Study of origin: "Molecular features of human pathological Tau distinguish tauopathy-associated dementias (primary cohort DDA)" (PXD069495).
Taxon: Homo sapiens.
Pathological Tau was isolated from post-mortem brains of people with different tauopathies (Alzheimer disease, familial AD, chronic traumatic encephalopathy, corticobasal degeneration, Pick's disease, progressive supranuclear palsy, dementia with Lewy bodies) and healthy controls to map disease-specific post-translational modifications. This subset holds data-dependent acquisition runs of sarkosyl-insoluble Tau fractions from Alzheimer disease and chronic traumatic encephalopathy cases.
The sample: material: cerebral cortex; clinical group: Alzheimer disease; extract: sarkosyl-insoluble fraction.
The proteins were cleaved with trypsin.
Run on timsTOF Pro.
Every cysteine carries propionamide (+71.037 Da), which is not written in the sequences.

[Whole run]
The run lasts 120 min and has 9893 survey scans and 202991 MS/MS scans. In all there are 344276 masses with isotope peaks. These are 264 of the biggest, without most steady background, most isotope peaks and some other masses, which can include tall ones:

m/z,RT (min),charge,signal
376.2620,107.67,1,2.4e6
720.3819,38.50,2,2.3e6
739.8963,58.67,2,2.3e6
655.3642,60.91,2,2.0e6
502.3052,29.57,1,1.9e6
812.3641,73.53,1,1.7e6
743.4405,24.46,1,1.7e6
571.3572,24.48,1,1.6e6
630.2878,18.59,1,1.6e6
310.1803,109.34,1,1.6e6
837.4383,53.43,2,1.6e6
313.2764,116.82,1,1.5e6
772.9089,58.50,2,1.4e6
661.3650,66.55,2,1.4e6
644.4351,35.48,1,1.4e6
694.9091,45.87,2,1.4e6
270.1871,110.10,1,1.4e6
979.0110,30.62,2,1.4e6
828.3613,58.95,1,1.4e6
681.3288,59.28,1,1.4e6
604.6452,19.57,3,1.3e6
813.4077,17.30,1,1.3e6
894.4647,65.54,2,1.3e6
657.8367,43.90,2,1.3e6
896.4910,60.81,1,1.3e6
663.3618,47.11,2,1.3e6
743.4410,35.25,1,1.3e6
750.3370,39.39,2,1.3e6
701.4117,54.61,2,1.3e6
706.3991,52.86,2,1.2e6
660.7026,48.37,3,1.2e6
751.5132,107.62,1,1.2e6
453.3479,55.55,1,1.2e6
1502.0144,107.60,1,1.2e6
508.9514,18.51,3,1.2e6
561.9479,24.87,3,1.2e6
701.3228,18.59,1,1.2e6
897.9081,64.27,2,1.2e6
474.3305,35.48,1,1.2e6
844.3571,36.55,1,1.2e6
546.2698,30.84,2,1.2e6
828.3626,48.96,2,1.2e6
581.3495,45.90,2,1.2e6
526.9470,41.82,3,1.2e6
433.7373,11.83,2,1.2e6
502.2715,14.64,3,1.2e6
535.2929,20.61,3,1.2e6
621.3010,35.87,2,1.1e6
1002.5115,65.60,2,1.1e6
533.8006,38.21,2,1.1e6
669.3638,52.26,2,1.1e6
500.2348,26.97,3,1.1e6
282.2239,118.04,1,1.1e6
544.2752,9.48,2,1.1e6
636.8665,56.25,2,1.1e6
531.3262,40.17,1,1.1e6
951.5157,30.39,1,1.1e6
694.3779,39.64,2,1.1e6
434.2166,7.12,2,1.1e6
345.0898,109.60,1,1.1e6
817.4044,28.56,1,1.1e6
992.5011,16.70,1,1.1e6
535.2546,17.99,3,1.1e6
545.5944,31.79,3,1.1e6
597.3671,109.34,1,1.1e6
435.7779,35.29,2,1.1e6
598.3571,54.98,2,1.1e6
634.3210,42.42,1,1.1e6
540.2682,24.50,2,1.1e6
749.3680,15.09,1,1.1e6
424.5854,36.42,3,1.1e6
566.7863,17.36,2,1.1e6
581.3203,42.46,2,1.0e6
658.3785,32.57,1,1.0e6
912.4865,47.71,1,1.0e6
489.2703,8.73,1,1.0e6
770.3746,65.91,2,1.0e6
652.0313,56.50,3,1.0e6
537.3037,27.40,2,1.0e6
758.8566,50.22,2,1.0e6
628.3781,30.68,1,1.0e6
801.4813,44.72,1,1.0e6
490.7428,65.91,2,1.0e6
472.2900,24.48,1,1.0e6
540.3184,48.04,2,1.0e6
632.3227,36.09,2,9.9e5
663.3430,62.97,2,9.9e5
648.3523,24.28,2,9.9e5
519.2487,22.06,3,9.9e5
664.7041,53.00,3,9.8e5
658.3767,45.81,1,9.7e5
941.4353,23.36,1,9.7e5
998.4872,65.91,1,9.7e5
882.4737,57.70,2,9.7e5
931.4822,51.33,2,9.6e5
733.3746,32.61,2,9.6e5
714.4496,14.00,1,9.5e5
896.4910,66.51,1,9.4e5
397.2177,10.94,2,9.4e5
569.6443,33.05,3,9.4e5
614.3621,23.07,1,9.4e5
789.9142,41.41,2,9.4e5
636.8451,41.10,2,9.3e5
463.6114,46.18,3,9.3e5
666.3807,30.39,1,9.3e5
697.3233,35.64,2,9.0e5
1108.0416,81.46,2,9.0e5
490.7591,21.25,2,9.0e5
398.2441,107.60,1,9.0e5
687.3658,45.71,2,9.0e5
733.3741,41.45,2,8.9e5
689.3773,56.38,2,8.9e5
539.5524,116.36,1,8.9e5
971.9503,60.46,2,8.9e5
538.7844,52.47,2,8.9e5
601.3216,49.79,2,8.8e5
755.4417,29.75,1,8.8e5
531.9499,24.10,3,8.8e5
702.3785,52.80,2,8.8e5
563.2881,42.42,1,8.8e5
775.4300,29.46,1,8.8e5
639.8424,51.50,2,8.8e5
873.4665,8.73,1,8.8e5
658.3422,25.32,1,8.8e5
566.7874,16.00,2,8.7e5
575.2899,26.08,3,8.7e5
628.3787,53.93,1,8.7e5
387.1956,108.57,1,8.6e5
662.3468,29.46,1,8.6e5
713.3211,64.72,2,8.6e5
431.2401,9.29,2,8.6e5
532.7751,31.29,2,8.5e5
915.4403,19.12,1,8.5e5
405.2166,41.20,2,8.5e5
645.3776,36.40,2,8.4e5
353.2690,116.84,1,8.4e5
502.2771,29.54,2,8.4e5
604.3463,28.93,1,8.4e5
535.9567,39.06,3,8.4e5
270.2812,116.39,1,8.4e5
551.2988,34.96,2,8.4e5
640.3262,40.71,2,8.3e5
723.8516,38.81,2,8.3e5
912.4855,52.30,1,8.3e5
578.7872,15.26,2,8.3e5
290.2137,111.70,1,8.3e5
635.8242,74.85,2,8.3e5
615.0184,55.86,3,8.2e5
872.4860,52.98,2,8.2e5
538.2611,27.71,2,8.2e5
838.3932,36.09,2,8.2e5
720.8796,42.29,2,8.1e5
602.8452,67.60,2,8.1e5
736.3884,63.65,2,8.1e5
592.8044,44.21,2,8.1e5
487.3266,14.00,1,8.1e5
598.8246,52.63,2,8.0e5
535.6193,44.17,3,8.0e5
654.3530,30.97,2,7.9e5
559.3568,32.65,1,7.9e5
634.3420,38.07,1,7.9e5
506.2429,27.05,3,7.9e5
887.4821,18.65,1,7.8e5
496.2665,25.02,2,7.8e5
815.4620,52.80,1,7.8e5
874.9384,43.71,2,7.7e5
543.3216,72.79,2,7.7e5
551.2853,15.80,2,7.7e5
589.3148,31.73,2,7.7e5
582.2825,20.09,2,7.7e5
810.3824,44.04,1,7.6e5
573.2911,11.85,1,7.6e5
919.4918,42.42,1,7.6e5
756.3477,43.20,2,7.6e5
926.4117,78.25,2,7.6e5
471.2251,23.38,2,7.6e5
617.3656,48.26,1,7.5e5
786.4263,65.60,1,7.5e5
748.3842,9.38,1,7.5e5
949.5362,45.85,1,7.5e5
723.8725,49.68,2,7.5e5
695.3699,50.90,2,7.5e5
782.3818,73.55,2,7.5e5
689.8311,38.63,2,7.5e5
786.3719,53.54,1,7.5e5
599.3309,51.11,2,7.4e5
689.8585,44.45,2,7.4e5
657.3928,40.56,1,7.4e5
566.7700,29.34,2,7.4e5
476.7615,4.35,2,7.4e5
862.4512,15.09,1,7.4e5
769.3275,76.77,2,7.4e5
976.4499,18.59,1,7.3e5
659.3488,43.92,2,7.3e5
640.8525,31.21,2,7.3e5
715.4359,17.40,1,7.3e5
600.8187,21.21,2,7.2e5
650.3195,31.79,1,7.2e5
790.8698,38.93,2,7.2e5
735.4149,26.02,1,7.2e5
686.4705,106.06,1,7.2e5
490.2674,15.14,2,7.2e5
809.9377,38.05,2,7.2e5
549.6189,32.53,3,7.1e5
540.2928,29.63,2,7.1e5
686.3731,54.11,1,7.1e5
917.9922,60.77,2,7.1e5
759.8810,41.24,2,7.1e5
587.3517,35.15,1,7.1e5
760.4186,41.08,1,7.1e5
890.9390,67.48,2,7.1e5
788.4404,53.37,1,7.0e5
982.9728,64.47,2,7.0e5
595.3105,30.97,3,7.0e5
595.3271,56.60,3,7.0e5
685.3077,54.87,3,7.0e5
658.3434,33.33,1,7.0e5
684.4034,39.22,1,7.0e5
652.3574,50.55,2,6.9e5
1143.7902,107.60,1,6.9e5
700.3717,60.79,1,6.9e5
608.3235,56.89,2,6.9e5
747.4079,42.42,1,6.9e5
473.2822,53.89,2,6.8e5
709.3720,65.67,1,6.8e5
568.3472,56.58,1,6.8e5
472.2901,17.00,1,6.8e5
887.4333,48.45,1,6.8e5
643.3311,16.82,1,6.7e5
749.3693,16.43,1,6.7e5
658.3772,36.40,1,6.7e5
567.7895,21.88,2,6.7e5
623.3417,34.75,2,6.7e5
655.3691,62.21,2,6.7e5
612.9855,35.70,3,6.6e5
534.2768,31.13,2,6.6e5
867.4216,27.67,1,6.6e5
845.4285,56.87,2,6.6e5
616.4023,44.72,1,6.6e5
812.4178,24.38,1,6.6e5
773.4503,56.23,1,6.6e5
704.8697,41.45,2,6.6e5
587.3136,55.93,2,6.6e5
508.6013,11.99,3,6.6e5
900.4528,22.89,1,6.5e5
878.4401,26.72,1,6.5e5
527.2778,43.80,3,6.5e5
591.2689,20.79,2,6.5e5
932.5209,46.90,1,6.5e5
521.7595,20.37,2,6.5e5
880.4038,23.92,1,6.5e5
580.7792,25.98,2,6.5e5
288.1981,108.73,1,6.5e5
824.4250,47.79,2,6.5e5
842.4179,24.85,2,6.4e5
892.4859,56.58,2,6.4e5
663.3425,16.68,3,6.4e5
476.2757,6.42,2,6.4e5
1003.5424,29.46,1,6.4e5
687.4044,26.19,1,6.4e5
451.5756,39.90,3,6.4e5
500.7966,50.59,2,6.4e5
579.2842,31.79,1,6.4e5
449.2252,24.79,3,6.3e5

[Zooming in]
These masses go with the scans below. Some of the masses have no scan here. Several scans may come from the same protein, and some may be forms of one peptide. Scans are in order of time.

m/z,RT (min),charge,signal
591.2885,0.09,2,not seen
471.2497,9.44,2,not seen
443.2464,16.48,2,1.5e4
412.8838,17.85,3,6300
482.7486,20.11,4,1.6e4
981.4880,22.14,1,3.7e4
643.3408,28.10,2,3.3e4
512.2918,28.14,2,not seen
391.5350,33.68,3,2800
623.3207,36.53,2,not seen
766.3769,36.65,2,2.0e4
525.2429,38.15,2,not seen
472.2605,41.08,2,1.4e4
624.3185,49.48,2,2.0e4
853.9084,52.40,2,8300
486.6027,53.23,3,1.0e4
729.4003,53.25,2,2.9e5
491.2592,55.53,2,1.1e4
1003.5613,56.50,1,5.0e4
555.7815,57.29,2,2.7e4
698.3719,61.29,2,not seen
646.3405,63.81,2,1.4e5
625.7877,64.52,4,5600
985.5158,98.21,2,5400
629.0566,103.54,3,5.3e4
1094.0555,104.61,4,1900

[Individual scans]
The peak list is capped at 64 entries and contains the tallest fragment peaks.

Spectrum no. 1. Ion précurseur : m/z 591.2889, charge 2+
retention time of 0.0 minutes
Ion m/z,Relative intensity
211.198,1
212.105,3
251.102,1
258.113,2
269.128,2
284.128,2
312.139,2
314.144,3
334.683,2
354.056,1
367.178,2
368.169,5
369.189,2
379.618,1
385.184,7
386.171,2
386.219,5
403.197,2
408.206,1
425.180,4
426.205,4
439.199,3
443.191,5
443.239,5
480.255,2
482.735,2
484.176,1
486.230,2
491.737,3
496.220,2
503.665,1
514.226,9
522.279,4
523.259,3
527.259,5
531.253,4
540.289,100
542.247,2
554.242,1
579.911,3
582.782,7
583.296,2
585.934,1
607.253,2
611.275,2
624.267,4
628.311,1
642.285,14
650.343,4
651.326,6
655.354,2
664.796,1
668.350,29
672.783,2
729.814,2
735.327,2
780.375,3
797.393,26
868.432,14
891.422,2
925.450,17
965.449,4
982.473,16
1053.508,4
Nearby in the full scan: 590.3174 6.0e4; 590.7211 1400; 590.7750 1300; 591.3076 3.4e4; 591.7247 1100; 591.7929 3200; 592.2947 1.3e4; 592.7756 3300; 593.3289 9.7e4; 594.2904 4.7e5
Assignments:
mz,ion
386.219,y4
443.239,y5 +G
540.289,y6 +P
668.350,y7 +Q
334.683,y7++
797.393,y8 +E
868.432,y9 +A
925.450,y10 +G
982.473,y11 +G
491.737,y11++
1053.508,y12 +A
527.259,y12++
314.144,b5
385.184,b6 +A
514.226,b7 +E
642.285,b8 +Q
369.189,y4-NH3
426.205,y5-NH3
523.259,y6-NH3
651.326,y7-NH3
780.375,y8-NH3
965.449,y11-NH3
482.735,y11-H2O++
367.178,b6-H2O
496.220,b7-H2O
624.267,b8-H2O
486.230,a7
582.782,parent-NH3++
212.105,int. GPG
386.171,int. GAEQ
Candidate peptides:
* GAAGGAEQPGPGGR: almost certain
From: Ethanolamine-phosphate cytidylyltransferase (PCYT2, Q99447)

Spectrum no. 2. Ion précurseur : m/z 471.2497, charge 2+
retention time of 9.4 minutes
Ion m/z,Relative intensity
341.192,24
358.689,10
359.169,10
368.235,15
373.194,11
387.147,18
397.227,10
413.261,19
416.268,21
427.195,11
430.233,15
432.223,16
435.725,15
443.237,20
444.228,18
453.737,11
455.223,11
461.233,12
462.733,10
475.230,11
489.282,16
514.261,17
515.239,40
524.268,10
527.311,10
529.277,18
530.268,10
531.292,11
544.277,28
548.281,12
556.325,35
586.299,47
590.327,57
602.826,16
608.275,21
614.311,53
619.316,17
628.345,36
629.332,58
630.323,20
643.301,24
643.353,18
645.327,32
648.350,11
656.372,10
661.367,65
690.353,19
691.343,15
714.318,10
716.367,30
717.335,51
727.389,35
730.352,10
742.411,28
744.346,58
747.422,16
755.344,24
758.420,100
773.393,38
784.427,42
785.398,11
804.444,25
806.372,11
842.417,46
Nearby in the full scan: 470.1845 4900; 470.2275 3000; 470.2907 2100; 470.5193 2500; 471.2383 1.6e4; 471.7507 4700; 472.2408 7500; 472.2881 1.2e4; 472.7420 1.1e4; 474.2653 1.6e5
Assignments:
mz,ion
341.192,y3 +HGK
515.239,y4 +C
614.311,y5 +V
727.389,y6 +L
842.417,y7 +D
462.733,parent-NH3++
Candidate peptides:
* VDLVCHGK: highly likely
From: Ethanolamine-phosphate cytidylyltransferase (PCYT2, Q99447)

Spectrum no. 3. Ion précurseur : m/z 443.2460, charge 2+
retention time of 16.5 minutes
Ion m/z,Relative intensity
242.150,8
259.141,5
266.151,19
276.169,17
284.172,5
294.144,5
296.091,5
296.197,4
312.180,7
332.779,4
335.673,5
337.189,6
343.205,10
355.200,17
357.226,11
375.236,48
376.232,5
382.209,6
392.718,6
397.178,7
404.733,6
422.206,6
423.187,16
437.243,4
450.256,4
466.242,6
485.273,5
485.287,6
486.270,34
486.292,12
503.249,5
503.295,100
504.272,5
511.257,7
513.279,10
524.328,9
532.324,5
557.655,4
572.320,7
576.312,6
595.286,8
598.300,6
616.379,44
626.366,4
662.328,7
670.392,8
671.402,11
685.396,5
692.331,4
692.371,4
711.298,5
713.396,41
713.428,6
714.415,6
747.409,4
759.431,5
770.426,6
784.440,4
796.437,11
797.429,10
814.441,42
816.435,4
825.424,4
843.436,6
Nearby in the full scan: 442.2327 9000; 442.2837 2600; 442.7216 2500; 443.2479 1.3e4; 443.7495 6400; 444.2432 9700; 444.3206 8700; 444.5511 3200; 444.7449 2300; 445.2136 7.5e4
Assignments:
mz,ion
276.169,y2 +TR
375.236,y3 +V
503.295,y4 +Q
616.379,y5 +L
685.396,y6 +S[Dehydrated]
343.205,y6++
814.441,y7 +E
511.257,b5
259.141,y2-NH3
357.226,y3-H2O
485.287,y4-H2O
486.270,y4-NH3
796.437,y7-H2O
797.429,y7-NH3
242.150,int. LQ
Candidate peptides:
* AES[Dehydrated]LQVTR: more likely than not
* AE[Dehydrated]SLQVTR: less likely
From: Vesicle-fusing ATPase (NSF, P46459)

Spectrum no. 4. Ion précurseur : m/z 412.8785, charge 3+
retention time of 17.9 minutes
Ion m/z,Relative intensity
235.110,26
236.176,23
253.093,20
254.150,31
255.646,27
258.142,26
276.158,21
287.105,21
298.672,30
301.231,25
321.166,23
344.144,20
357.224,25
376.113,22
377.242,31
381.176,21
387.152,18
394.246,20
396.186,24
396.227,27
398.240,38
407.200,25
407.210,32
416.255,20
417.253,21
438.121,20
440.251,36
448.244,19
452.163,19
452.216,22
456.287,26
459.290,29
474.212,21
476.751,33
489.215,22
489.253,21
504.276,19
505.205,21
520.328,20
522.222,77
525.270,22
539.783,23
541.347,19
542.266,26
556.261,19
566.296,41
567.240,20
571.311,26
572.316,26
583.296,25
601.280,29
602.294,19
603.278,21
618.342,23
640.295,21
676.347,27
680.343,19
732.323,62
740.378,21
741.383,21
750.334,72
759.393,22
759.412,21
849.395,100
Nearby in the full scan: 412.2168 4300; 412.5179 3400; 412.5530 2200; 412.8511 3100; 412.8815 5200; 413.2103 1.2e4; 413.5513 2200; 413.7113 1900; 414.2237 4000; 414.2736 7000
Assignments:
mz,ion
276.158,y2 +EK
407.200,y3 +M
522.222,y4 +D
750.334,y6 +EV
849.395,y7 +V
489.253,y8++ +K
539.783,y9++ +T
583.296,y10++ +S
258.142,y2-H2O
505.205,y4-NH3
603.278,y5-H2O
732.323,y6-H2O
416.255,int. STKV
456.287,int. KVEV
Candidate peptides:
* ASTKVEVDMEK: almost certain
From: Vesicle-fusing ATPase (NSF, P46459)

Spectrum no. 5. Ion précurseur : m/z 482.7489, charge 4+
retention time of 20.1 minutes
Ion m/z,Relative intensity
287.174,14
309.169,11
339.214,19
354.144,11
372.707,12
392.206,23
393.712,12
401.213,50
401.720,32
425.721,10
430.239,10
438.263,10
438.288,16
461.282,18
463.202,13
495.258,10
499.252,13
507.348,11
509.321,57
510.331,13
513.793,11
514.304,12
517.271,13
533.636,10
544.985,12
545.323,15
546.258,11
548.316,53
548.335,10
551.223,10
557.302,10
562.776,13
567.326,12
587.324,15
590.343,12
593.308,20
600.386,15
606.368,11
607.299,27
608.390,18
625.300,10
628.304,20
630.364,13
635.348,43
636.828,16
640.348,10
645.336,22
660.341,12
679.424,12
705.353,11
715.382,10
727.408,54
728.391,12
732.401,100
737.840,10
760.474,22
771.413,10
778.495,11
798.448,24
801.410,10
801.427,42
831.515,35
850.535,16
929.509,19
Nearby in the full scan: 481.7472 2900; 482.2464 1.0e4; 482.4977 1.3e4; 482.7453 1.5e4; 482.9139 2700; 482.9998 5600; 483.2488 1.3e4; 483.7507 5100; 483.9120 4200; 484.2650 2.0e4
Assignments: none made
Candidate peptides: no reliable match

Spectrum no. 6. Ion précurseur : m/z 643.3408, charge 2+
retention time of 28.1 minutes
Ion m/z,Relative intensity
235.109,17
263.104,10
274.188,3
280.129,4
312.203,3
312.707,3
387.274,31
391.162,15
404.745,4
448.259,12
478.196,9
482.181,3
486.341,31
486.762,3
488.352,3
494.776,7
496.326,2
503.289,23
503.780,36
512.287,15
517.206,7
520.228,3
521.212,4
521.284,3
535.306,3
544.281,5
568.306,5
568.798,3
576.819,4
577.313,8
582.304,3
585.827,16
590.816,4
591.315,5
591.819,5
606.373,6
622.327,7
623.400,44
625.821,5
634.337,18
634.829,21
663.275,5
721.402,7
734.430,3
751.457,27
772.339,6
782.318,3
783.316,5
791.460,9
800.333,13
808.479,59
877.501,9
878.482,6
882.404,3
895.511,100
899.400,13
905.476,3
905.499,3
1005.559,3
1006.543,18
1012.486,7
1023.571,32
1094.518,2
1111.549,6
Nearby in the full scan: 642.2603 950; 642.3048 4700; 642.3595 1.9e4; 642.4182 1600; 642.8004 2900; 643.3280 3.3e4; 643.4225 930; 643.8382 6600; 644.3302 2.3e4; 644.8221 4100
Assignments:
mz,ion
274.188,y2 +VR
387.274,y3 +I
486.341,y4 +V
623.400,y5 +H
312.203,y5++
751.457,y6 +Q
808.479,y7 +G
404.745,y7++
895.511,y8 +S
448.259,y8++
1023.571,y9 +Q
512.287,y9++
585.827,y10++ +F
263.104,b2 +DF
391.162,b3 +Q
478.196,b4 +S
663.275,b6 +GQ
800.333,b7 +H
899.400,b8 +V
1012.486,b9 +I
1111.549,b10 +V
606.373,y5-NH3
734.430,y6-NH3
791.460,y7-NH3
877.501,y8-H2O
878.482,y8-NH3
1005.559,y9-H2O
1006.543,y9-NH3
503.289,y9-H2O++
503.780,y9-NH3++
576.819,y10-H2O++
577.313,y10-NH3++
517.206,b5-H2O
782.318,b7-H2O
235.109,a2
772.339,a7
634.337,parent-H2O++
634.829,parent-NH3++
Candidate peptides:
* DFQSGQHVIVR: almost certain
From: Vesicle-fusing ATPase (NSF, P46459)

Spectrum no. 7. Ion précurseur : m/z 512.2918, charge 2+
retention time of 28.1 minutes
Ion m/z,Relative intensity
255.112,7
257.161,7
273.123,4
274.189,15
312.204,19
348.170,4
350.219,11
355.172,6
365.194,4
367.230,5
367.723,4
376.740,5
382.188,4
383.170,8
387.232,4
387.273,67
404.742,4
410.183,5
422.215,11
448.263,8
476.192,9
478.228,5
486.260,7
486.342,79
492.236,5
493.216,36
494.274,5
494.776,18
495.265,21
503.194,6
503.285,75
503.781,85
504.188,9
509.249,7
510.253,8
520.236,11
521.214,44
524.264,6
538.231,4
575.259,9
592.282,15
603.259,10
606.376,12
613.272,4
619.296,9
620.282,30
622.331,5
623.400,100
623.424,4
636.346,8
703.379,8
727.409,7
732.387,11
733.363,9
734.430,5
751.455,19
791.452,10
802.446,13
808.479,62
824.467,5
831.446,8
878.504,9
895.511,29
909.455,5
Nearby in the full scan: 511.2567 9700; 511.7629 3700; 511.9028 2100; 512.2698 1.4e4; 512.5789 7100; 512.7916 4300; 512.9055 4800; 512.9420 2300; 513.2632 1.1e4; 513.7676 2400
Against scan 6, the neutral mass is about 262.10 Da lighter. The peaks in common include that scan's y4, y5, y5++, y6, y7, y7++, y8 and y8++. Moved by the same mass: scan 6's b7 to 538.231 (b5 here).
Assignments:
mz,ion
274.189,y2 +VR
387.273,y3 +I
486.342,y4 +V
623.400,y5 +H
312.204,y5++
751.455,y6 +Q
808.479,y7 +G
404.742,y7++
895.511,y8 +S
448.263,y8++
273.123,b3 +QSG
538.231,b5 +QH
257.161,y2-NH3
606.376,y5-NH3
734.430,y6-NH3
367.723,y6-NH3++
791.452,y7-NH3
255.112,b3-H2O
383.170,b4-H2O
520.236,b5-H2O
521.214,b5-NH3
619.296,b6-H2O
620.282,b6-NH3
732.387,b7-H2O
733.363,b7-NH3
831.446,b8-H2O
503.285,parent-H2O++
503.781,parent-NH3++
350.219,int. HVI
365.194,int. QHV
422.215,int. GQHV
Candidate peptides:
* QSGQHVIVR: almost certain
From: Vesicle-fusing ATPase (NSF, P46459)

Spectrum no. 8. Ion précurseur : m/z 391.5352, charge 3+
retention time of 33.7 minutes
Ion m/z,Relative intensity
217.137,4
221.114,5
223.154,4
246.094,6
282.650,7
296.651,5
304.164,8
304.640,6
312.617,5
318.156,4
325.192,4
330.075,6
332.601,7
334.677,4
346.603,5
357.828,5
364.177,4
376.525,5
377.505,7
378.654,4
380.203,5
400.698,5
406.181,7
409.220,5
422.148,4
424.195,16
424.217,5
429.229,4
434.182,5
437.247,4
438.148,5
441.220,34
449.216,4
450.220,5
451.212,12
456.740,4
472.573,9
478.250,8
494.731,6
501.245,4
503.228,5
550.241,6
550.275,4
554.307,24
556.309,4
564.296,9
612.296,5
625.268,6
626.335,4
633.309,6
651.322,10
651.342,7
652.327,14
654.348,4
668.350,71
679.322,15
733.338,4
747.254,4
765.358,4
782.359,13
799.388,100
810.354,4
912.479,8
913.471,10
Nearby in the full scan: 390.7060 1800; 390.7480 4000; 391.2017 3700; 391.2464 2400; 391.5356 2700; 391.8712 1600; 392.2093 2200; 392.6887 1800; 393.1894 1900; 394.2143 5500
Assignments:
mz,ion
304.164,y2 +ER
441.220,y3 +H
221.114,y3++
554.307,y4 +L
668.350,y5 +N
334.677,y5++
799.388,y6 +M
912.479,y7 +I
456.740,y7++
424.195,y3-NH3
651.322,y5-NH3
782.359,y6-NH3
Candidate peptides:
* YPIMNLHER: almost certain
From: Ethanolamine-phosphate cytidylyltransferase (PCYT2, Q99447)

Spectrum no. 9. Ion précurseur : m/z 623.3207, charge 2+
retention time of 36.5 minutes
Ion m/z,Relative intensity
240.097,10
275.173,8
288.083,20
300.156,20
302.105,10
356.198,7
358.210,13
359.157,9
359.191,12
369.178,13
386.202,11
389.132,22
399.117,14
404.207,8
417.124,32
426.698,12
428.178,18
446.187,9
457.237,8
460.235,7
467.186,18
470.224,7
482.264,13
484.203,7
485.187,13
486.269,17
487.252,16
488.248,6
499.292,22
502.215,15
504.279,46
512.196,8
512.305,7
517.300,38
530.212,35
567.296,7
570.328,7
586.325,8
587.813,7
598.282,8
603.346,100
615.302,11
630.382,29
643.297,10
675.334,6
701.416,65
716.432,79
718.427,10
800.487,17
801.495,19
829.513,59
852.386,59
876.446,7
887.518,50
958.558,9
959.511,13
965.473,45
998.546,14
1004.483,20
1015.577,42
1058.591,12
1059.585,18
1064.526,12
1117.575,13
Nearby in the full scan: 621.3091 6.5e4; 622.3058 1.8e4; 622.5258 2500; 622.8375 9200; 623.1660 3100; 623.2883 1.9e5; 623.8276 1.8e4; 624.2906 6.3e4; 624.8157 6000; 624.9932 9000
Assignments:
mz,ion
504.279,y4
603.346,y5 +V
716.432,y6 +L
829.513,y7 +L
958.558,y8 +E
1015.577,y9 +G
288.083,b3 +DDG
417.124,b4 +E
530.212,b5 +L
643.297,b6 +L
358.210,y3-H2O
359.191,y3-NH3
486.269,y4-H2O
487.252,y4-NH3
586.325,y5-NH3
998.546,y9-NH3
499.292,y9-H2O++
399.117,b4-H2O
512.196,b5-H2O
389.132,a4
502.215,a5
615.302,a6
300.156,int. GEL
Candidate peptides:
* DDGELLVQQTK: almost certain
From: Vesicle-fusing ATPase (NSF, P46459)

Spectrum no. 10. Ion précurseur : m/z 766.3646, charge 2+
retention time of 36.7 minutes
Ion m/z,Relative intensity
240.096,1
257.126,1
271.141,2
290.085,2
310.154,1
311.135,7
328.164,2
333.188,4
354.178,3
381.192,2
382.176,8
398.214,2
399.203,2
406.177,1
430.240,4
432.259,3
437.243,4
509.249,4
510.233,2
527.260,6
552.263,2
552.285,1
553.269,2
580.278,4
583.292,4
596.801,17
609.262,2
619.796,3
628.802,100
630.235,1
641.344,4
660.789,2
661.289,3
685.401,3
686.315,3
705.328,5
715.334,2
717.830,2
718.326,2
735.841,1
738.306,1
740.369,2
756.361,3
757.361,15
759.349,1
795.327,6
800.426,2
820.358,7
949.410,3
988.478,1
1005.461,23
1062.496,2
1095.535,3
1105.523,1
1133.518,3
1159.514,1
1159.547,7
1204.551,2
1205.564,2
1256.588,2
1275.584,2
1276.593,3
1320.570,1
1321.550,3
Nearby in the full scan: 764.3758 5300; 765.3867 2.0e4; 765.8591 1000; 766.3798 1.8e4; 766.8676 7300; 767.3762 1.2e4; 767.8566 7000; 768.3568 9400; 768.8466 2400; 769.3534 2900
Assignments:
mz,ion
609.262,y5
738.306,y6 +E
795.327,y7 +G
1005.461,y9 +PL
1133.518,y10 +Q
1204.551,y11 +A
1275.584,y12 +A
257.126,b2 +QQ
328.164,b3 +A
399.203,b4 +A
527.260,b5 +Q
240.096,b2-NH3
310.154,b3-H2O
311.135,b3-NH3
381.192,b4-H2O
382.176,b4-NH3
509.249,b5-H2O
510.233,b5-NH3
757.361,parent-H2O++
271.141,int. QAA
1205.564,y11 M+1
1276.593,y12 M+1
Candidate peptides:
* QQAAQPLGERDGDF: almost certain
From: Ethanolamine-phosphate cytidylyltransferase (PCYT2, Q99447)

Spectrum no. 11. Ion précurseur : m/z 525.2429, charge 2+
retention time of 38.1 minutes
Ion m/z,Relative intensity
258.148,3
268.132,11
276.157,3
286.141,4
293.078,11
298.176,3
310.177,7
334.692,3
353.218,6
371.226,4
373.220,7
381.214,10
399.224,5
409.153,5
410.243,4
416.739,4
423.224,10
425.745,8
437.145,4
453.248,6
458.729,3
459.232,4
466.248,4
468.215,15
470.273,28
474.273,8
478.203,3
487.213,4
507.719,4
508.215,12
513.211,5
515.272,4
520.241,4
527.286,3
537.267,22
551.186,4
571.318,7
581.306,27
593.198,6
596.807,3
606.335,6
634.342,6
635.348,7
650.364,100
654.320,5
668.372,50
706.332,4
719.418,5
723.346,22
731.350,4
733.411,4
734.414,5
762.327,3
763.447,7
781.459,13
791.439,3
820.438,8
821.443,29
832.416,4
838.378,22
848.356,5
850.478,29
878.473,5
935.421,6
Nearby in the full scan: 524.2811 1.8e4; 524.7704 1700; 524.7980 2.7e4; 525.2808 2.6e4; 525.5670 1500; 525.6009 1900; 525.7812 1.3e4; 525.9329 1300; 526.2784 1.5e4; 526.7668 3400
Assignments:
mz,ion
276.157,y2 +EK
423.224,y3 +F
537.267,y4 +N
723.346,y5 +W
838.378,y6 +D
935.421,y7 +P
468.215,y7++
513.211,b4
258.148,y2-H2O
520.241,y4-NH3
706.332,y5-NH3
Candidate peptides:
* NPDWNFEK: almost certain
From: Vesicle-fusing ATPase (NSF, P46459)

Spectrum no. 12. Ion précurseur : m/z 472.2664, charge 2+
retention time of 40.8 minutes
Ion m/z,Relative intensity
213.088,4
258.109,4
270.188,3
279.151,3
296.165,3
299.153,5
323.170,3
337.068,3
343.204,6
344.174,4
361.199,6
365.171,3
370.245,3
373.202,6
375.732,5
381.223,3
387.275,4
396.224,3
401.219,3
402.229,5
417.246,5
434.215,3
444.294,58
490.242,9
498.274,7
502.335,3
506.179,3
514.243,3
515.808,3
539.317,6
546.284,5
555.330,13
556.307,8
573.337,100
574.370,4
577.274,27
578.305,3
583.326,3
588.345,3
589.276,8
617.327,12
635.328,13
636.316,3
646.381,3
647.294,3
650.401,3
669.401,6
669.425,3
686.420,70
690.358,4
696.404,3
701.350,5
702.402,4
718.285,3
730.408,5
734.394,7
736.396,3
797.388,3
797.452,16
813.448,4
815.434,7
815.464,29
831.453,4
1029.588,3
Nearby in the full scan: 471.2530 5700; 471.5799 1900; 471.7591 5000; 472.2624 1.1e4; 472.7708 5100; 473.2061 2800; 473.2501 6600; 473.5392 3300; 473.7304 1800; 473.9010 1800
Assignments:
mz,ion
387.275,y3 +LVR
444.294,y4 +G
573.337,y5 +E
686.420,y6 +L
815.464,y7 +E
258.109,b3 +GAE
370.245,y3-NH3
555.330,y5-H2O
556.307,y5-NH3
669.401,y6-NH3
797.452,y7-H2O
Candidate peptides:
* GAELEGLVR: almost certain
From: Vesicle-fusing ATPase (NSF, P46459)

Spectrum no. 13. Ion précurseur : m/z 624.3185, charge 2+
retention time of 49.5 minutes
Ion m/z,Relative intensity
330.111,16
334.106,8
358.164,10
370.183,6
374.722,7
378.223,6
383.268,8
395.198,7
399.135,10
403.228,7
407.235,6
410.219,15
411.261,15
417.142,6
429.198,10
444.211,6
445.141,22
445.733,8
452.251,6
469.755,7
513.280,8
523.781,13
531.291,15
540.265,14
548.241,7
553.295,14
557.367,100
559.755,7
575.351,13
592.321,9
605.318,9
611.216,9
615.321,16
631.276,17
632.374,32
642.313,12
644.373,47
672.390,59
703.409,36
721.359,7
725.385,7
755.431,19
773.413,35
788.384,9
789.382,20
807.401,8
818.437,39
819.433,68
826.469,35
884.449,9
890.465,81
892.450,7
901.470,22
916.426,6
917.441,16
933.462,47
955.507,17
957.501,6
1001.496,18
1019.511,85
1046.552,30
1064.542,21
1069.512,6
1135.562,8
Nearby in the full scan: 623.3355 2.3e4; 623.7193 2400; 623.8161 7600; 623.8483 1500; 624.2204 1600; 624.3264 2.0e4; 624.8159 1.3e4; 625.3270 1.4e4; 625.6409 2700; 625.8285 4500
Assignments:
mz,ion
557.367,y5
672.390,y6 +D
819.433,y7 +M[Oxidation]
410.219,y7++
890.465,y8 +A
445.733,y8++
1019.511,y9 +E
358.164,b3 +DIE
429.198,b4 +A
755.431,y7-CH4SO
826.469,y8-CH4SO
955.507,y9-CH4SO
1001.496,y9-H2O
334.106,int. AM[Oxidation]D
411.261,int. PSIL
Candidate peptides:
* DIEAM[Oxidation]DPSILK: almost certain
From: Vesicle-fusing ATPase (NSF, P46459)

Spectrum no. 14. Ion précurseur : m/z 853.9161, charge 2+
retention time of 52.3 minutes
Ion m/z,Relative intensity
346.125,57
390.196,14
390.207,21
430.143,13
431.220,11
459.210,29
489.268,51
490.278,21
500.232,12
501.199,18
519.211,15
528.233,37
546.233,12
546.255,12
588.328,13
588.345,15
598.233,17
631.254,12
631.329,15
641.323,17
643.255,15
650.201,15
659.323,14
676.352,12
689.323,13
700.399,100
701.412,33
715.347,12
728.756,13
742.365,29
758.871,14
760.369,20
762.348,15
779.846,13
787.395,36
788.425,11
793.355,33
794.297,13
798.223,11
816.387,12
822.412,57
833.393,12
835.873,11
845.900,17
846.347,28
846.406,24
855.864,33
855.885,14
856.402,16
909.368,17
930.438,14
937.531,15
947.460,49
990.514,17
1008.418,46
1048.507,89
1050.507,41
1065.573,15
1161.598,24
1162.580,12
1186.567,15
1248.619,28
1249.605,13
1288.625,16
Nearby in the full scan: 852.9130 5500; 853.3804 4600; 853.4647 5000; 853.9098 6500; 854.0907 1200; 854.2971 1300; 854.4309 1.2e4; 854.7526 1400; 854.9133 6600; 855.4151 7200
Assignments:
mz,ion
390.196,y3 +NEK
489.268,y4 +V
588.328,y5 +V
947.460,y8 +NCA
1048.507,y9 +T
1161.598,y10 +L
1248.619,y11 +S
346.125,b3 +TDE
459.210,b4 +L
546.233,b5 +S
659.323,b6 +L
760.369,b7 +T
816.387,y7-NH3
930.438,y8-NH3
528.233,b5-H2O
641.323,b6-H2O
742.365,b7-H2O
856.402,b8-H2O
631.329,a6
Candidate peptides:
* TDELSLTNCAVVNEK: almost certain
From: Vesicle-fusing ATPase (NSF, P46459)

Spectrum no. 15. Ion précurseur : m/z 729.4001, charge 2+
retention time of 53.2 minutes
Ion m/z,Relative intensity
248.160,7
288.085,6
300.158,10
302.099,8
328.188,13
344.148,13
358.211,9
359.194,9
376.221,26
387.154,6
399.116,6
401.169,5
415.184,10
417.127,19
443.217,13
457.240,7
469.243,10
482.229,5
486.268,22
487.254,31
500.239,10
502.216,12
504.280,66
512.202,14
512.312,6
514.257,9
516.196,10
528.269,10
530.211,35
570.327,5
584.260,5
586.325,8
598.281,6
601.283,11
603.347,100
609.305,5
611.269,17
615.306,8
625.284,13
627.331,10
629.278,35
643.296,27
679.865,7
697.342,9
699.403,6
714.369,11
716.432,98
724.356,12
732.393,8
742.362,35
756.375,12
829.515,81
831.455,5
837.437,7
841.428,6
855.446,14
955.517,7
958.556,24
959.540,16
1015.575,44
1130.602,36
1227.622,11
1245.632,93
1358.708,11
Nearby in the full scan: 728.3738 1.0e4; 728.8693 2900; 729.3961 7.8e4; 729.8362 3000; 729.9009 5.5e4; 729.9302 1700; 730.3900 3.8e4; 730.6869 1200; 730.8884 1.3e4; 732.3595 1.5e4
Relative to scan 9, the neutral mass is about 212.16 Da heavier. The peaks in common include that scan's y4, y5, y6, y7, y8 and y9. Shifted by that mass: scan 9's b3 to 500.239 (b5 here), b4 to 629.278 (b6 here), b5 to 742.362 (b7 here), b6 to 855.446 (b8 here).
Assignments:
mz,ion
248.160,y2 +TK
376.221,y3 +Q
504.280,y4 +Q
603.347,y5 +V
716.432,y6 +L
829.515,y7 +L
958.556,y8 +E
1015.575,y9 +G
1130.602,y10 +D
1245.632,y11 +D
1358.708,y12 +L
679.865,y12++
328.188,b3 +VLD
443.217,b4 +D
500.239,b5 +G
629.278,b6 +E
742.362,b7 +L
855.446,b8 +L
358.211,y3-H2O
359.194,y3-NH3
486.268,y4-H2O
487.254,y4-NH3
586.325,y5-NH3
699.403,y6-NH3
1227.622,y11-H2O
482.229,b5-H2O
611.269,b6-H2O
724.356,b7-H2O
837.437,b8-H2O
601.283,a6
714.369,a7
288.085,int. DDG
300.158,int. GEL
302.099,int. DGE
344.148,int. LDD
401.169,int. LDDG
415.184,int. DGEL
417.127,int. DDGE
457.240,int. VQQT
Candidate peptides:
* VLDDGELLVQQTK: almost certain
From: Vesicle-fusing ATPase (NSF, P46459)

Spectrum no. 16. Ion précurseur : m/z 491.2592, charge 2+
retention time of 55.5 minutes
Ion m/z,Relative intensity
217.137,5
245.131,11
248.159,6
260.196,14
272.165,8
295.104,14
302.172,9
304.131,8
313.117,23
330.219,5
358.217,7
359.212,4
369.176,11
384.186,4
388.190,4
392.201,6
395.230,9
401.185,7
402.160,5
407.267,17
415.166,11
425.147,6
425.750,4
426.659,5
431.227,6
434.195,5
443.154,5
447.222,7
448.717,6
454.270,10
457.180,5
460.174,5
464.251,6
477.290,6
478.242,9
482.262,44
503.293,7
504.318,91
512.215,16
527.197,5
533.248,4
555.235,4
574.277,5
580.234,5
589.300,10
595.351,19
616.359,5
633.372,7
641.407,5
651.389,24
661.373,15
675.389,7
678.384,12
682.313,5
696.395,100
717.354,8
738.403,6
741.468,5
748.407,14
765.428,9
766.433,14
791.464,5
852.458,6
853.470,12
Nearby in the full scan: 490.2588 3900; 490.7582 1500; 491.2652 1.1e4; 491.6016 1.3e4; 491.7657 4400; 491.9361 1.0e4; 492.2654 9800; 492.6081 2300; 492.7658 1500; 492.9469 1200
Assignments:
mz,ion
260.196,y2 +IK
407.267,y3 +F
504.318,y4 +P
651.389,y5 +F
765.428,y6 +N
852.458,y7 +S
748.407,y6-NH3
313.117,b3-H2O
460.174,b4-H2O
Candidate peptides:
* ESNFPFIK: almost certain
From: Vesicle-fusing ATPase (NSF, P46459)

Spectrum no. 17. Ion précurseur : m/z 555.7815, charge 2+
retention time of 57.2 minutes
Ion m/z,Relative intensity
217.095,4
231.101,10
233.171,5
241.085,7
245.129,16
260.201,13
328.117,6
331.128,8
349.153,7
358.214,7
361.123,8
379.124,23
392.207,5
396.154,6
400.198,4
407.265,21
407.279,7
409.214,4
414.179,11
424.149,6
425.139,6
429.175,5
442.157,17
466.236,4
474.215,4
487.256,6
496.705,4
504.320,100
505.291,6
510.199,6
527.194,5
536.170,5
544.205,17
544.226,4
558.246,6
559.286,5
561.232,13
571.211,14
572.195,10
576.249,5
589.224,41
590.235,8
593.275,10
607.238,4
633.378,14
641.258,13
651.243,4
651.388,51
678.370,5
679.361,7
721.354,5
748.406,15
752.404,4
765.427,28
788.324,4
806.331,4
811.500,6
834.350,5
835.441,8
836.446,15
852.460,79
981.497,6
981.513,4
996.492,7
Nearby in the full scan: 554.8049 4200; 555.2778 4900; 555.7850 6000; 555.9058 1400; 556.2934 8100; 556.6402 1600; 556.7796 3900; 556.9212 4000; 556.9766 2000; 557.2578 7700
Relative to scan 16, the neutral mass is about 129.04 Da heavier. Recurring here: scan 16's y2, y3, y4, y5, y6 and y7.
Assignments:
mz,ion
260.201,y2 +IK
407.265,y3 +F
504.320,y4 +P
651.388,y5 +F
765.427,y6 +N
852.460,y7 +S
981.497,y8 +E
607.238,b5
748.406,y6-NH3
835.441,y7-NH3
241.085,b2-H2O
328.117,b3-H2O
442.157,b4-H2O
589.224,b5-H2O
231.101,a2
245.129,int. FP
349.153,int. SNF
358.214,int. PFI
Candidate peptides:
* EESNFPFIK: almost certain
From: Vesicle-fusing ATPase (NSF, P46459)

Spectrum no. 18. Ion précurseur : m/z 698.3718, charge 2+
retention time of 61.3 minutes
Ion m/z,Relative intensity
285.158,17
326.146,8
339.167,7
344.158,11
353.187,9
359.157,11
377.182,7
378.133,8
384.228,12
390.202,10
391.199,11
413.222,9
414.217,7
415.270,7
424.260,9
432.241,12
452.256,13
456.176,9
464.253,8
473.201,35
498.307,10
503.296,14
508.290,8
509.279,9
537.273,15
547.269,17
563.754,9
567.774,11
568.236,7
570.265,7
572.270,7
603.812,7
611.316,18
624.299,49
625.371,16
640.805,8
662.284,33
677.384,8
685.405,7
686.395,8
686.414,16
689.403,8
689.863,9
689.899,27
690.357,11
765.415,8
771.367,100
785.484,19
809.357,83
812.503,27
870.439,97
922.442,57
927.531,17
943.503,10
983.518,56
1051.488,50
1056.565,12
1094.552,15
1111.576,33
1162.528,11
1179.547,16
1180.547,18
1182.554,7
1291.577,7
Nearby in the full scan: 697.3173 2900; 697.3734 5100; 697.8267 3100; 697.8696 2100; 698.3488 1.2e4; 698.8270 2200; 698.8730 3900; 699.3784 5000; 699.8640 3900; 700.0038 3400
Assignments:
mz,ion
390.202,y3 +NEK
537.273,y4 +F
624.299,y5 +S
771.367,y6 +F
870.439,y7 +V
983.518,y8 +L
1111.576,y9 +Q
285.158,b3 +VGQ
413.222,b4 +Q
625.371,b6 +LV
377.182,y6-H2O++
1094.552,y9-NH3
611.316,y10-H2O++
508.290,b5-H2O
509.279,b5-NH3
689.863,parent-NH3++
Candidate peptides:
* VGQQLVFSFNEK: almost certain
From: Vesicle-fusing ATPase (NSF, P46459)

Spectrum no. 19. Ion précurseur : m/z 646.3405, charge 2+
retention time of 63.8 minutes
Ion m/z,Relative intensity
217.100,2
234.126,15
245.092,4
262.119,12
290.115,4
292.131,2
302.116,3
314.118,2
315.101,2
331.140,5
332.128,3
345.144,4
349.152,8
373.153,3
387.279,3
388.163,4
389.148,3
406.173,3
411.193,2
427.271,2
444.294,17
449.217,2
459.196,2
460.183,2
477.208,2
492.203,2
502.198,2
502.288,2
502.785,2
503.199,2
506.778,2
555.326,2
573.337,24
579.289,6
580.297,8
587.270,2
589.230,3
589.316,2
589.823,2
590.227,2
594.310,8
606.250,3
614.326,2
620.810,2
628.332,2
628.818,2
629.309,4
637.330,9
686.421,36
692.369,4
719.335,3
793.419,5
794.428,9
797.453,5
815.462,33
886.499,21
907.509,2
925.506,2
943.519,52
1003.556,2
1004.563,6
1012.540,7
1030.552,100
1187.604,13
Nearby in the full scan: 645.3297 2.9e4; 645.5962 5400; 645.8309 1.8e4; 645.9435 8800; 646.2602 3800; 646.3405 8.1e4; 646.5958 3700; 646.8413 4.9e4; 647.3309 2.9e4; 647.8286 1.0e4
Relative to scan 12, this peptide measures about 348.15 Da heavier. Shared peaks include scan 12's y4, y5, y6 and y7. Shifted by that mass: that scan's b3 to 606.250 (b6 here).
Assignments:
mz,ion
444.294,y4
573.337,y5 +E
686.421,y6 +L
815.462,y7 +E
886.499,y8 +A
943.519,y9 +G
1030.552,y10 +S
589.316,y11++ +F
262.119,b2 +NF
349.152,b3 +S
406.173,b4 +G
477.208,b5 +A
606.250,b6 +E
719.335,b7 +L
427.271,y4-NH3
555.326,y5-H2O
797.453,y7-H2O
925.506,y9-H2O
1012.540,y10-H2O
506.778,y10-H2O++
245.092,b2-NH3
331.140,b3-H2O
332.128,b3-NH3
388.163,b4-H2O
389.148,b4-NH3
459.196,b5-H2O
460.183,b5-NH3
589.230,b6-NH3
234.126,a2
449.217,a5
637.330,parent-H2O++
292.131,int. FSG
345.144,int. SGAE
Candidate peptides:
* NFSGAELEGLVR: almost certain
From: Vesicle-fusing ATPase (NSF, P46459)

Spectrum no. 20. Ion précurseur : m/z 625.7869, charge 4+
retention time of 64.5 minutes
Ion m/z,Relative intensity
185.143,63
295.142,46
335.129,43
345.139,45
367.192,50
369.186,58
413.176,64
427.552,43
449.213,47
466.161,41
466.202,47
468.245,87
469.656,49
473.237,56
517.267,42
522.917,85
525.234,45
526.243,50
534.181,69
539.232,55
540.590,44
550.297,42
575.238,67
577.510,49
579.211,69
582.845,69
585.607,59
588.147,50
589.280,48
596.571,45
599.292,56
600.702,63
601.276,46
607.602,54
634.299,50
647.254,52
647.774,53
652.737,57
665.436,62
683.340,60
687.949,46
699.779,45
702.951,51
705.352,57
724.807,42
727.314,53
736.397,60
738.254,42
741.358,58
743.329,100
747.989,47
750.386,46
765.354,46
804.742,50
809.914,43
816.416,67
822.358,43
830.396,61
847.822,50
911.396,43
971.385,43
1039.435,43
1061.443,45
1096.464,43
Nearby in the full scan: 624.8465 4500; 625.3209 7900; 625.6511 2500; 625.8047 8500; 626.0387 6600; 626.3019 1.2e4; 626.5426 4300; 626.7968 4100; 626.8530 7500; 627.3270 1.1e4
Assignments: none made
Candidate peptides: no reliable match

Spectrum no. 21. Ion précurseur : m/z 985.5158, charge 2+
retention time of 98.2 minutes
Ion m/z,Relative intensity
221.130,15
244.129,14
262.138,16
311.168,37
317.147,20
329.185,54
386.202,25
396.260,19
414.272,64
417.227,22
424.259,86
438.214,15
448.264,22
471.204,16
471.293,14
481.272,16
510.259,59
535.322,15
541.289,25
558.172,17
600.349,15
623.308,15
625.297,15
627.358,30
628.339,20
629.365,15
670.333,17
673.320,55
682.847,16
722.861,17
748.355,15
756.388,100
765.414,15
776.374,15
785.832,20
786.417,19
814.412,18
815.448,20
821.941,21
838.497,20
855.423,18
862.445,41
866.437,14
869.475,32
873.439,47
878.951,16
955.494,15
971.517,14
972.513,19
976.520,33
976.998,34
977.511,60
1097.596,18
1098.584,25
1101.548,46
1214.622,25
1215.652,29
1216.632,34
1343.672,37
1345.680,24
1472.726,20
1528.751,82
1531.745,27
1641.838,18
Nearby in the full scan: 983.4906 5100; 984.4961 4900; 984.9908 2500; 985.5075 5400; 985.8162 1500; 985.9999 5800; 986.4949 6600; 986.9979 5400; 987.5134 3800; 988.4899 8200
Assignments:
mz,ion
262.138,y2 +DK
510.259,y4 +TF
673.320,y5 +Y
786.417,y6 +L
873.439,y7 +S
972.513,y8 +V
1101.548,y9 +E
1214.622,y10 +I
1343.672,y11 +E
1528.751,y13 +GQ
1641.838,y14 +I
329.185,b4
627.358,b7 +IGQ
756.388,b8 +E
869.475,b9 +I
1097.596,b11 +EV
244.129,y2-H2O
855.423,y7-H2O
955.494,y8-NH3
311.168,b4-H2O
424.259,b5-H2O
481.272,b6-H2O
976.520,parent-H2O++
976.998,parent-NH3++
386.202,int. SIGQ
Candidate peptides:
* AGLSIGQEIEVSLYTFDK: almost certain
From: Vesicle-fusing ATPase (NSF, P46459)

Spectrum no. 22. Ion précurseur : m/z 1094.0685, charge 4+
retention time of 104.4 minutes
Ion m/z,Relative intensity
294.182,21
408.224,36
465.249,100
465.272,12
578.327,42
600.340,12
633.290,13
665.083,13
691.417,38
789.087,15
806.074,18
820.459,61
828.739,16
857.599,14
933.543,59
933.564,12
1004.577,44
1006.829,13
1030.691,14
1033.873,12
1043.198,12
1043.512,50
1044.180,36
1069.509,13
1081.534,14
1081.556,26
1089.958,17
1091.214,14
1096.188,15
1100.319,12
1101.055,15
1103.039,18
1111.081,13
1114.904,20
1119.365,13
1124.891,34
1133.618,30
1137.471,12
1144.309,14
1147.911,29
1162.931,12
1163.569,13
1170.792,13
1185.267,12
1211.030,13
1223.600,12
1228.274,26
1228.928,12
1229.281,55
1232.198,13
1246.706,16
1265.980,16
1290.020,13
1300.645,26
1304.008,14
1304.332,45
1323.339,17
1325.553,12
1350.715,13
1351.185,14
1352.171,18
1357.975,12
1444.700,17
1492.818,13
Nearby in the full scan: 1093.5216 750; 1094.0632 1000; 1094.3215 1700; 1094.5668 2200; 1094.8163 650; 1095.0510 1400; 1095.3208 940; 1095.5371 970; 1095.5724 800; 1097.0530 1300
Assignments:
mz,ion
294.182,y2 +FK
408.224,y3 +N
465.249,y4 +G
578.327,y5 +L
691.417,y6 +L
820.459,y7 +E
933.543,y8 +L
1004.577,y9 +A
1133.618,y10 +E
1246.706,y11 +L
1043.198,b28+++
1185.267,b32+++
1228.274,b33+++ +E
1265.980,b34+++ +L
Candidate peptides:
* KDVLQEMEM[Oxidation]LNAFSTTIHVPNIATGEQLLEALELLGNFK: about even
* KDVLQEM[Oxidation]EMLNAFSTTIHVPNIATGEQLLEALELLGNFK: about even
From: Vesicle-fusing ATPase (NSF, P46459)

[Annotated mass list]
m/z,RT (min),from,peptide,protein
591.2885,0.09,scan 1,GAAGGAEQPGPGGR,PCYT2
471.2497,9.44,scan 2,VDLVCHGK,PCYT2
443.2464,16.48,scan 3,AES[Dehydrated]LQVTR (site uncertain),NSF
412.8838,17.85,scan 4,ASTKVEVDMEK,NSF
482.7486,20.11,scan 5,unassigned,-
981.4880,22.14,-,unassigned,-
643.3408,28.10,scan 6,DFQSGQHVIVR,NSF
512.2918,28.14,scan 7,QSGQHVIVR,NSF
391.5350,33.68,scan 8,YPIMNLHER,PCYT2
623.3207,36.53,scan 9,DDGELLVQQTK,NSF
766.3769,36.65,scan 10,QQAAQPLGERDGDF,PCYT2
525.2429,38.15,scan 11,NPDWNFEK,NSF
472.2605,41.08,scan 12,GAELEGLVR,NSF
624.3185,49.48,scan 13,DIEAM[Oxidation]DPSILK,NSF
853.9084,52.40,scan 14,TDELSLTNCAVVNEK,NSF
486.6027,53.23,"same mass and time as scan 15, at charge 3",VLDDGELLVQQTK,NSF
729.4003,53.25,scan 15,VLDDGELLVQQTK,NSF
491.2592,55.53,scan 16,ESNFPFIK,NSF
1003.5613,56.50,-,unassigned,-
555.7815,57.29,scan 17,EESNFPFIK,NSF
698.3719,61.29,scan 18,VGQQLVFSFNEK,NSF
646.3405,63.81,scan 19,NFSGAELEGLVR,NSF
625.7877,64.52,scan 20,unassigned,-
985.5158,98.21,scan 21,AGLSIGQEIEVSLYTFDK,NSF
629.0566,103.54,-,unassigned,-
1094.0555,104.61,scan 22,KDVLQEMEM[Oxidation]LNAFSTTIHVPNIATGEQLLEALELLGNFK (site uncertain),NSF

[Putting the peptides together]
- Scans 1, 2, 8 and 10: 4 peptides of Ethanolamine-phosphate cytidylyltransferase (PCYT2, Q99447). These scans cover residues 7-20, 263-271, 302-309 and 376-389 of its 389 residues.
- Scans 3, 4, 6, 7, 9, 11, 12, 13, 14, 15, 16, 17, 18, 19, 21 and 22: 16 peptides of Vesicle-fusing ATPase (NSF, P46459). These scans cover residues 13-38, 70-87, 132-143, 151-161, 210-217, 435-446, 459-477, 517-529, 558-566 and 649-687 of its 744 residues.